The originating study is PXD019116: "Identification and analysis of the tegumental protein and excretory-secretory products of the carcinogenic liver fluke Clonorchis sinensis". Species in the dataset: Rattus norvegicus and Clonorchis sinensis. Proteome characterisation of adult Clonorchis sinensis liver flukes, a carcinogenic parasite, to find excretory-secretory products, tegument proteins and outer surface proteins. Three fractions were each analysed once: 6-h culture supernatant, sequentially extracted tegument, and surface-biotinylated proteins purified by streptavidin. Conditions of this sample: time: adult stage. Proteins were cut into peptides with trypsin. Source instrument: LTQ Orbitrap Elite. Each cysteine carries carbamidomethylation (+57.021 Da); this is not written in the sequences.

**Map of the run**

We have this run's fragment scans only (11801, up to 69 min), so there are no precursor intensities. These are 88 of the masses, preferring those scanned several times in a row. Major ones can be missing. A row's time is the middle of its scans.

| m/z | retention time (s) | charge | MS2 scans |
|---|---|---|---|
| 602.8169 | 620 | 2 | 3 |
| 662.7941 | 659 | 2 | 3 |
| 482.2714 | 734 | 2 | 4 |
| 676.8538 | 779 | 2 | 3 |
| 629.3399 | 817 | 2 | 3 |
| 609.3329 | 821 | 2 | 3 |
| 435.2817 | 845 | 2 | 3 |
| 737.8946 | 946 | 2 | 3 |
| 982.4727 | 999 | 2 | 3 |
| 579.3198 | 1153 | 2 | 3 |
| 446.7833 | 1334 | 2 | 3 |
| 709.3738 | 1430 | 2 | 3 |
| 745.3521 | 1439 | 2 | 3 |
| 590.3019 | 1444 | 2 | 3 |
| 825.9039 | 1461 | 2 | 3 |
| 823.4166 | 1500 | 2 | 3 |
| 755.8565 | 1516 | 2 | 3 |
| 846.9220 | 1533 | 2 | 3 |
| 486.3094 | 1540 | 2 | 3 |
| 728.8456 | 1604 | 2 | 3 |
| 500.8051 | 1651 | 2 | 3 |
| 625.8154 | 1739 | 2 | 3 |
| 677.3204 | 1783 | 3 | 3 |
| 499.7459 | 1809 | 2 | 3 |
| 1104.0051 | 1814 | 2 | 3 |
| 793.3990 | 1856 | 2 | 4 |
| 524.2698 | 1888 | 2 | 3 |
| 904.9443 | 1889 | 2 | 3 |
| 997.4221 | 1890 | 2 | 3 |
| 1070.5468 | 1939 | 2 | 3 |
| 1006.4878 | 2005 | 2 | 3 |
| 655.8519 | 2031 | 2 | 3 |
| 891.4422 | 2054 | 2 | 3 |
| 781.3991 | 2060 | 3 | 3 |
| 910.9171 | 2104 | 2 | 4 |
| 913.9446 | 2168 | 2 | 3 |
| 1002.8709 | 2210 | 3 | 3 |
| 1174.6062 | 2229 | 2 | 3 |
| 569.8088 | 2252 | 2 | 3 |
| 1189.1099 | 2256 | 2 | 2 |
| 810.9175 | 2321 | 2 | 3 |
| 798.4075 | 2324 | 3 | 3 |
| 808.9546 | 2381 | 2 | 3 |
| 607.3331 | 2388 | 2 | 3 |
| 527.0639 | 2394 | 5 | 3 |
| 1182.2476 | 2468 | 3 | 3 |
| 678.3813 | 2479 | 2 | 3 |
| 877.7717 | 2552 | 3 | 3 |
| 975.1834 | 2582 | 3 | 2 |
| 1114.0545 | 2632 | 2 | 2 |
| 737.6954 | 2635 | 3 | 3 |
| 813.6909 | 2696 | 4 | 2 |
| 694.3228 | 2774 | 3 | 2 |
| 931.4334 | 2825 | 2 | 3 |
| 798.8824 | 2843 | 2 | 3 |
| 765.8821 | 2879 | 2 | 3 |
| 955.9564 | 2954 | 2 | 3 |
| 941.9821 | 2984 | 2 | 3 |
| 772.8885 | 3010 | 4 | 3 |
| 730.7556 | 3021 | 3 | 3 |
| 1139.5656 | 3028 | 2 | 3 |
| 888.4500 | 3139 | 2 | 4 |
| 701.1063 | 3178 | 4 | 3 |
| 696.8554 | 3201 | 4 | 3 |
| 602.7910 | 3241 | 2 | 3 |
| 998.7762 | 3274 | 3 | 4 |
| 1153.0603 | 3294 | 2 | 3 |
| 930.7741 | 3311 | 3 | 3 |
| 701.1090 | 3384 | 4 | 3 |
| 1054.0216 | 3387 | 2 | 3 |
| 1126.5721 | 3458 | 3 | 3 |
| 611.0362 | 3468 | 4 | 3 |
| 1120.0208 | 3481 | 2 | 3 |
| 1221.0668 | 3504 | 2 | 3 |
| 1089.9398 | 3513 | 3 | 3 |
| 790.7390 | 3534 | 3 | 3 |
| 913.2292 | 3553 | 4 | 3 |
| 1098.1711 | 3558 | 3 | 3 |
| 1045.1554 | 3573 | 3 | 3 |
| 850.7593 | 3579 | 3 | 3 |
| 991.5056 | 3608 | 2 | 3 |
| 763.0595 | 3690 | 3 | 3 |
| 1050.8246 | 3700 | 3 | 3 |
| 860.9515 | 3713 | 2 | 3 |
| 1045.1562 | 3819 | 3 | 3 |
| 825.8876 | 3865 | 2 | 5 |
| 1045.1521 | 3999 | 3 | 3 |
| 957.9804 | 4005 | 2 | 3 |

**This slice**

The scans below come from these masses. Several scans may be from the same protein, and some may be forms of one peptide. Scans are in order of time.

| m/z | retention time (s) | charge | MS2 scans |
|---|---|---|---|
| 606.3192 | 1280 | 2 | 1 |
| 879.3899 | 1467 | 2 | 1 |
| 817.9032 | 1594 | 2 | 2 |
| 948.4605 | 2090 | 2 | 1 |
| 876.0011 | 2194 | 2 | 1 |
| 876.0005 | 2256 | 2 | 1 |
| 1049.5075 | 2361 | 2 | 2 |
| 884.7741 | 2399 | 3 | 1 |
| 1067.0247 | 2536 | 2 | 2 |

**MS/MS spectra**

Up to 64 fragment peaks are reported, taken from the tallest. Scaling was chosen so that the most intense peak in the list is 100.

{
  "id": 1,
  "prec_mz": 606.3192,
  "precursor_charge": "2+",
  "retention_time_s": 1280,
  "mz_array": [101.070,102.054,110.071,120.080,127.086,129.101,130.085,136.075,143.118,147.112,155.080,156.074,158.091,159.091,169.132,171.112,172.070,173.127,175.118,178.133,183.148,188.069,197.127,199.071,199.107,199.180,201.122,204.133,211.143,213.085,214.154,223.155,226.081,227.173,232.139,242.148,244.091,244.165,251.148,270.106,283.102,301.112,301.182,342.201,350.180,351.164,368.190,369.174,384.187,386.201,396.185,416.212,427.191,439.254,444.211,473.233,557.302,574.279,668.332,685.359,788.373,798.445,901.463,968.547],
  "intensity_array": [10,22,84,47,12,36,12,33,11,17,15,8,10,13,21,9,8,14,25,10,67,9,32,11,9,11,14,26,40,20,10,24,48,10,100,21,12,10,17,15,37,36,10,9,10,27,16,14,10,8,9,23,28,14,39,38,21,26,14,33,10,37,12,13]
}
Sequence: ENGLIQLPDGR (confidence 99%)
Source protein: Uncharacterized protein (CSKR_112385, A0A8T1MWQ1)
Identified fragments:
101.07 → immonium Q
102.05 → a1
158.09 → y1-NH3
175.12 → y1
226.08 → b2-H2O
232.14 → y2
244.09 → b2
270.11 → internal PDG
283.10 → b3-H2O
301.11 → b3
396.19 → b4-H2O
427.19 → y4-NH3
557.30 → y5
668.33 → y6-NH3
685.36 → y6
798.45 → y7
968.55 → y9

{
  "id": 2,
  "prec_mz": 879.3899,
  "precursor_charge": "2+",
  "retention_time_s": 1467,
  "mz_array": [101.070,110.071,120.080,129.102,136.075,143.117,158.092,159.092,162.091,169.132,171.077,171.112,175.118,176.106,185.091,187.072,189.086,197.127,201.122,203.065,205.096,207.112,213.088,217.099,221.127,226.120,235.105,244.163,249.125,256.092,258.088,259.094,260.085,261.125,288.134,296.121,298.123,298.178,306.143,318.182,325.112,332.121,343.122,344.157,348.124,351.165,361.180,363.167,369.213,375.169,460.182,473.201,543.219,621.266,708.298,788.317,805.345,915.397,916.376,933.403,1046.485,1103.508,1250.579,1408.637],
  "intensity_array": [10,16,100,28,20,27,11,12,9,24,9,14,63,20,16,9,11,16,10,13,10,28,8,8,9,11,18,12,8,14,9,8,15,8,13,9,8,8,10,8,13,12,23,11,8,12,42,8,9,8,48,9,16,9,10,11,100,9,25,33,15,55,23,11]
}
Sequence: FSDGTFGIQPSMEGER (confidence 99%)
Source protein: Uncharacterized protein (CSKR_112385, A0A8T1MWQ1)
Identified fragments:
101.07 → immonium Q
120.08 → immonium F
143.12 → internal GI-CO
158.09 → y1-NH3
171.11 → internal GI
175.12 → y1
185.09 → internal PS
187.07 → internal EG
203.07 → internal SD
205.10 → internal FG
207.11 → a2
217.10 → b2-H2O
235.11 → b2
260.09 → internal SDG
288.13 → internal GTF-H2O
306.14 → internal GTF
318.18 → internal FGI
332.12 → b3-H2O
344.16 → y3-NH3
361.18 → y3
363.17 → internal GTFG
473.20 → y4-NH3
621.27 → y5
708.30 → y6
788.32 → y7-NH3
805.35 → y7
915.40 → y8-H2O
916.38 → y8-NH3
933.40 → y8
1046.49 → y9
1103.51 → y10
1250.58 → y11
1408.64 → y13

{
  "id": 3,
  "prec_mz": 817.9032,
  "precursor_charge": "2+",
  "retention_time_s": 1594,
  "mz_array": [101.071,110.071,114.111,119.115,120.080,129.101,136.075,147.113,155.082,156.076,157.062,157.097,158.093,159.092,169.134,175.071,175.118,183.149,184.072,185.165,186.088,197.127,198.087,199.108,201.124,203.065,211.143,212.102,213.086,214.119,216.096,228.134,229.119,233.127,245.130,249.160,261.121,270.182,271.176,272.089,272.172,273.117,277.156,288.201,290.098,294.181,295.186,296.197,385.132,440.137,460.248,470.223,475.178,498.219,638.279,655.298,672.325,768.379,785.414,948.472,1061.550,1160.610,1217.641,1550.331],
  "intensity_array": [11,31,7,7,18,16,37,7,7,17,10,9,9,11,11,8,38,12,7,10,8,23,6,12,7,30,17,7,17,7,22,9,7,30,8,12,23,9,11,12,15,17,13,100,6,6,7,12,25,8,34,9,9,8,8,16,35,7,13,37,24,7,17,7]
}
Sequence: SDSQGVIYLPDGDLR (confidence 99%)
Source protein: Uncharacterized protein (CSKR_112385, A0A8T1MWQ1)
Identified fragments:
101.07 → immonium Q
129.10 → internal GV-CO
136.08 → immonium Y
157.10 → internal GV
158.09 → y1-NH3
175.07 → a2
175.12 → y1
183.15 → internal LP-CO
198.09 → internal SQ-H2O
201.12 → internal DL-CO
203.07 → b2
211.14 → internal LP
213.09 → internal PD
216.10 → internal SQ
229.12 → internal DL
270.18 → internal GVI
271.18 → y2-NH3
272.09 → b3-H2O
273.12 → internal SQG
288.20 → y2
290.10 → b3
385.13 → internal PDGD
460.25 → y4
475.18 → b5
498.22 → internal PDGDL
655.30 → y6-NH3
672.33 → y6
768.38 → y7-NH3
785.41 → y7
948.47 → y8
1061.55 → y9
1160.61 → y10
1217.64 → y11

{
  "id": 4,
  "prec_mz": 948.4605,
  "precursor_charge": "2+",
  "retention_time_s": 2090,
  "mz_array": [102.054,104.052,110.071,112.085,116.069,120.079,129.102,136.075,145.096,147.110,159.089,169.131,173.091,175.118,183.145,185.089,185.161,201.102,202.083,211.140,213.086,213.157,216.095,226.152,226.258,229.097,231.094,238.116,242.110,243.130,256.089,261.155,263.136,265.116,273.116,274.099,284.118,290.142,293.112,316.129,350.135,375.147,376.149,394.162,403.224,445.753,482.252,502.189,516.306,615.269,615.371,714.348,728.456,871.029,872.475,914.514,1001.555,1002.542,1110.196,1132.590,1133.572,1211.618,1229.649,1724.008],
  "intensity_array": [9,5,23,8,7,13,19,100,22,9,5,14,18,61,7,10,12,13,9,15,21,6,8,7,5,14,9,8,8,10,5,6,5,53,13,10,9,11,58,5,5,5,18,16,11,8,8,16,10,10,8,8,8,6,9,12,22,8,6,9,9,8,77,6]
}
Sequence: YETASDPMSGELVILDR (confidence 90%)
Source protein: Uncharacterized protein (CSKR_112385, A0A8T1MWQ1)
Identified fragments:
102.05 → immonium E
104.05 → immonium M
112.09 → immonium R-NH3
136.08 → immonium Y
145.10 → internal TA-CO
173.09 → internal TA
175.12 → y1
185.09 → internal DP-CO
185.16 → internal LV-CO
201.10 → internal PM-CO
213.09 → internal DP
213.16 → internal LV
229.10 → internal PM
231.09 → internal ET
243.13 → internal EL
256.09 → internal ASD-H2O
265.12 → a2
273.12 → y2-NH3
274.10 → internal ASD
290.14 → y2
293.11 → b2
316.13 → internal PMS
375.15 → internal TASD
376.15 → b3-H2O
394.16 → b3
403.22 → y3
502.19 → internal PMSGE
516.31 → y4
615.27 → internal PMSGEL
615.37 → y5
728.46 → y6
914.51 → y8
1001.56 → y9
1132.59 → y10
1211.62 → y11-H2O
1229.65 → y11

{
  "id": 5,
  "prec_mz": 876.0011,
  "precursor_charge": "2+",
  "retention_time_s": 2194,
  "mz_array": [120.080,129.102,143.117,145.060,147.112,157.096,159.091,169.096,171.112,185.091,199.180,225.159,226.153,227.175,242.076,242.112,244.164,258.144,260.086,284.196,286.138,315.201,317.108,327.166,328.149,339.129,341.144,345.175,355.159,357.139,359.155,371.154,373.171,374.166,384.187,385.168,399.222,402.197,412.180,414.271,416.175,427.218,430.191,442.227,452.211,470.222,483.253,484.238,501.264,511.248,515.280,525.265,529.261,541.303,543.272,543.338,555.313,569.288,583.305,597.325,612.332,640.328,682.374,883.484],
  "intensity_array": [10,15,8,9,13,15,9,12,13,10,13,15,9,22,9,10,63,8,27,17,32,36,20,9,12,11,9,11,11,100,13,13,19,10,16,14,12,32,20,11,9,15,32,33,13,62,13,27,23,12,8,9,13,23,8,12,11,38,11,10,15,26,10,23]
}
Sequence: VGSDGLILLPSGDLVAPK (confidence 99%)
Source protein: Uncharacterized protein (CSKR_112385, A0A8T1MWQ1)
Identified fragments:
129.10 → a2
147.11 → y1
157.10 → b2
226.15 → y2-H2O
242.08 → internal GSD-H2O
242.11 → internal PSG
244.16 → y2
260.09 → internal GSD
284.20 → internal GLI
286.14 → internal DGL
315.20 → y3
317.11 → internal GSDG
341.14 → b4-H2O
357.14 → internal PSGD
359.16 → b4
373.17 → internal SDGL
399.22 → internal DGLI
414.27 → y4
416.18 → b5
470.22 → internal PSGDL
501.26 → a6
511.25 → b6-H2O
529.26 → b6
569.29 → internal PSGDLV
682.37 → y7-NH3
883.48 → y9

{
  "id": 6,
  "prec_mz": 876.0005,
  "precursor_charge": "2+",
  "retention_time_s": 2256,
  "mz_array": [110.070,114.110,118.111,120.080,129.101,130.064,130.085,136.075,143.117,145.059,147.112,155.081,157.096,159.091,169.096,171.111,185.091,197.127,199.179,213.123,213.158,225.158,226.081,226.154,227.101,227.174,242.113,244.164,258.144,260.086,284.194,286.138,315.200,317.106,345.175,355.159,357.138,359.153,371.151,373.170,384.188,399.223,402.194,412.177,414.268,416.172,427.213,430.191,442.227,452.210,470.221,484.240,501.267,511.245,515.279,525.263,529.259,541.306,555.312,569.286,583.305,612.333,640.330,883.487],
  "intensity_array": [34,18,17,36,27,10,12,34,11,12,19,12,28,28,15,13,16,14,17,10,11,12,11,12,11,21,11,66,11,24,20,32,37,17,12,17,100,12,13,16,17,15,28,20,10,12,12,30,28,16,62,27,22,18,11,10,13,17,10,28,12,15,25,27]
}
The same precursor as scan 5. The peaks in common include that scan's b4, b5, b6, y1, y2, y3, y4 and y9.
Sequence: VGSDGLILLPSGDLVAPK (confidence 99%)
Source protein: Uncharacterized protein (CSKR_112385, A0A8T1MWQ1)
Identified fragments:
129.10 → a2
130.09 → y1-NH3
147.11 → y1
157.10 → b2
226.15 → y2-H2O
242.11 → internal PSG
244.16 → y2
260.09 → internal GSD
284.19 → internal GLI
286.14 → internal DGL
315.20 → y3
317.11 → internal GSDG
357.14 → internal PSGD
359.15 → b4
373.17 → internal SDGL
399.22 → internal DGLI
414.27 → y4
416.17 → b5
470.22 → internal PSGDL
501.27 → a6
511.25 → b6-H2O
529.26 → b6
569.29 → internal PSGDLV
883.49 → y9

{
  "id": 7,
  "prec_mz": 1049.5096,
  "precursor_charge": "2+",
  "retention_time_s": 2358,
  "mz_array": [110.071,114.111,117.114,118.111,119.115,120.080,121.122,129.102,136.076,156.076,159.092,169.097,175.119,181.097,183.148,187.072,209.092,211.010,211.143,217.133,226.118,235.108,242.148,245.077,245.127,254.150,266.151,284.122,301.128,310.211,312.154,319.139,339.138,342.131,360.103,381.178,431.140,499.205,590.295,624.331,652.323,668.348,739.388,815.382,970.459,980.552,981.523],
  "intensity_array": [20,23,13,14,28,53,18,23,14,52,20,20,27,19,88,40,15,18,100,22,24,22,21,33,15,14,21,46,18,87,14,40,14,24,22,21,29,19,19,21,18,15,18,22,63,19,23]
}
Sequence: ADEDFPIVIQPPADGTLYH (confidence 75%)
Source protein: Uncharacterized protein (CSKR_112385, A0A8T1MWQ1), if the peptide is right
Identified fragments:
110.07 → immonium H
120.08 → immonium F
136.08 → immonium Y
156.08 → y1
187.07 → b2
266.15 → internal PPA
284.12 → internal PAD
301.13 → y2-H2O
310.21 → internal PIV
319.14 → y2
360.10 → internal DED
381.18 → internal PPAD
431.14 → b4
590.30 → y5
970.46 → y9

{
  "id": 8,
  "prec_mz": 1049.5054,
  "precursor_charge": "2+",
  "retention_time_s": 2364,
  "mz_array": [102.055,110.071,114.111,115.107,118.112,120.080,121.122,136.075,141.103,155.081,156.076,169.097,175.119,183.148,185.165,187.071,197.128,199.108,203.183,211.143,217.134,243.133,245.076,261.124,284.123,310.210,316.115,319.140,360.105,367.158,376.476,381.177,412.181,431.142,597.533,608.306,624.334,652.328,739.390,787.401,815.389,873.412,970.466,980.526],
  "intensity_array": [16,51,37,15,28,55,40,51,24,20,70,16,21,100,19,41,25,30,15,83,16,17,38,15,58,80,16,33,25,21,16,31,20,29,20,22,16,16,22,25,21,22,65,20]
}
Sequence: ADEDFPIVIQPPADGTLYH (confidence 70%)
Source protein: Uncharacterized protein (CSKR_112385, A0A8T1MWQ1), if the peptide is right
Identified fragments:
102.06 → immonium E
110.07 → immonium H
120.08 → immonium F
136.08 → immonium Y
156.08 → y1
187.07 → b2
284.12 → internal PAD
310.21 → internal PIV
316.12 → b3
319.14 → y2
360.11 → internal DED
381.18 → internal PPAD
431.14 → b4
873.41 → y8
970.47 → y9

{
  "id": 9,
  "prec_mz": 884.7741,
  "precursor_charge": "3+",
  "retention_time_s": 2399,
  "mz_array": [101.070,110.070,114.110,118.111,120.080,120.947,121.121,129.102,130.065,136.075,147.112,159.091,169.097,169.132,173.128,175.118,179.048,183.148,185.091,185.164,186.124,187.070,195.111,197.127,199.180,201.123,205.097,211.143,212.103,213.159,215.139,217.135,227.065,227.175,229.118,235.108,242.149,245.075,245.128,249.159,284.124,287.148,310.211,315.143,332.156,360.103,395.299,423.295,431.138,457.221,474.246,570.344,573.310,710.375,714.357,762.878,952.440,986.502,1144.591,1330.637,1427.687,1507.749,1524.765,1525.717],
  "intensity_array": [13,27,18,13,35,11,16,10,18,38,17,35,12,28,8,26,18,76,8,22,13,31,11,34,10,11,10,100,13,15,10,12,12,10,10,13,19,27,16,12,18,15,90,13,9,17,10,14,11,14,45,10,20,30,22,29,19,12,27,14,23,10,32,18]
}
Sequence: ADEDFPIVIQPPADGTLYHVPAMR (confidence 90%)
Source protein: Uncharacterized protein (CSKR_112385, A0A8T1MWQ1)
Identified fragments:
101.07 → immonium Q
110.07 → immonium H
120.08 → immonium F
136.08 → immonium Y
175.12 → y1
187.07 → b2
229.12 → y4-NH3++
284.12 → internal PAD
310.21 → internal PIV
360.10 → internal DED
423.30 → internal PIVI
431.14 → b4
457.22 → y4-NH3
474.25 → y4
573.31 → y5
710.38 → y6
714.36 → y13++
762.88 → y14++
986.50 → y8
1144.59 → y10
1330.64 → y12
1427.69 → y13
1507.75 → y14-NH3
1524.77 → y14

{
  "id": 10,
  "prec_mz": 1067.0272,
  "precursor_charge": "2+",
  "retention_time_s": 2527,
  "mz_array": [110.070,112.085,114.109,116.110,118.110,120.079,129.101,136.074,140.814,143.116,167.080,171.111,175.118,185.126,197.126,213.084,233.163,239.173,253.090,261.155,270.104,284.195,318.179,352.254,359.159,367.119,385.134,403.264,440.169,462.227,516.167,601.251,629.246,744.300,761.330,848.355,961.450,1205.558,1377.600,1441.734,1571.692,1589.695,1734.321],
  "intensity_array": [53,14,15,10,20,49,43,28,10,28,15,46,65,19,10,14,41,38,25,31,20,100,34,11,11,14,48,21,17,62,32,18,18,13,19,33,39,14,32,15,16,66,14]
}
Sequence: GIIFLPDGDMIISPSDTADR (confidence 90%)
Source protein: Uncharacterized protein (CSKR_112385, A0A8T1MWQ1)
Identified fragments:
112.09 → immonium R-NH3
120.08 → immonium F
143.12 → a2
171.11 → b2
175.12 → y1
270.10 → internal PDG
284.20 → b3
385.13 → internal PDGD
462.23 → y4
516.17 → internal PDGDM
761.33 → y7
961.45 → y9
1571.69 → y15-H2O
1589.70 → y15

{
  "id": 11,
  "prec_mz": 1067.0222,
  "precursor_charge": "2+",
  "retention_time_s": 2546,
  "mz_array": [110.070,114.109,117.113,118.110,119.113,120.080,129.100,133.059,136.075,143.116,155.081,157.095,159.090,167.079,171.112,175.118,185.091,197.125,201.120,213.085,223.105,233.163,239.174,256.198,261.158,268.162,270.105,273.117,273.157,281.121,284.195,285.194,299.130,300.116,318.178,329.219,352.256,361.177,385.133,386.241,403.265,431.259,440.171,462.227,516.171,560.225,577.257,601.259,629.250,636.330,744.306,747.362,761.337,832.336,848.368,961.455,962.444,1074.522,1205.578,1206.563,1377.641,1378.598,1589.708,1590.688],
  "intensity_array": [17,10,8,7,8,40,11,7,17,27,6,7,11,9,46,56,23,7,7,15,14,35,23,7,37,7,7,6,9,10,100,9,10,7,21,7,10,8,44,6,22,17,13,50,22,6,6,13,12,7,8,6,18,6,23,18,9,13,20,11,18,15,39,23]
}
Same precursor as scan 10 and at about the same time. Recurring here: that scan's b2, b3, y1, y4, y7, y9 and y15.
Sequence: GIIFLPDGDMIISPSDTADR (confidence 99%)
Source protein: Uncharacterized protein (CSKR_112385, A0A8T1MWQ1)
Identified fragments:
120.08 → immonium F
143.12 → a2
157.10 → internal SP-CO
167.08 → internal SP-H2O
171.11 → b2
175.12 → y1
185.09 → internal SP
201.12 → internal IS
213.09 → internal PD
233.16 → internal IF-CO
256.20 → a3
261.16 → internal IF
270.11 → internal PDG
273.12 → y2-NH3
284.20 → b3
300.12 → internal PSD
361.18 → y3
385.13 → internal PDGD
403.27 → a4
431.26 → b4
462.23 → y4
516.17 → internal PDGDM
560.23 → y5-NH3
577.26 → y5
744.31 → y7-NH3
761.34 → y7
848.37 → y8
961.46 → y9
1074.52 → y10
1205.58 → y11
1377.64 → y13
1589.71 → y15

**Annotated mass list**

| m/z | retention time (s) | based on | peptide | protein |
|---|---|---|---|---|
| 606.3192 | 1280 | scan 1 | ENGLIQLPDGR | Uncharacterized protein (A0A8T1MWQ1) |
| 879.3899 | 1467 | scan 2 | FSDGTFGIQPSMEGER | Uncharacterized protein (A0A8T1MWQ1) |
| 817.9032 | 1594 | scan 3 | SDSQGVIYLPDGDLR | Uncharacterized protein (A0A8T1MWQ1) |
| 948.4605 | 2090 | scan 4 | YETASDPMSGELVILDR | Uncharacterized protein (A0A8T1MWQ1) |
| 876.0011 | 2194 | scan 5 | VGSDGLILLPSGDLVAPK | Uncharacterized protein (A0A8T1MWQ1) |
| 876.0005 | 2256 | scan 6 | VGSDGLILLPSGDLVAPK | Uncharacterized protein (A0A8T1MWQ1) |
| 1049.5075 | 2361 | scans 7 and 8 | ADEDFPIVIQPPADGTLYH (uncertain) | Uncharacterized protein (A0A8T1MWQ1), if the peptide is right |
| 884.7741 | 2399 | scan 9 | ADEDFPIVIQPPADGTLYHVPAMR | Uncharacterized protein (A0A8T1MWQ1) |
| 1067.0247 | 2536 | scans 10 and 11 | GIIFLPDGDMIISPSDTADR | Uncharacterized protein (A0A8T1MWQ1) |

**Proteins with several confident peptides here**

- Scans 1, 2, 3, 4, 5, 6, 9, 10 and 11: 7 peptides of Uncharacterized protein (CSKR_112385, A0A8T1MWQ1). These scans cover residues 18-41, 352-366, 479-495, 610-620, 664-683, 711-728 and 771-786 of its 2102 residues. Scans 7 and 8 may belong here too.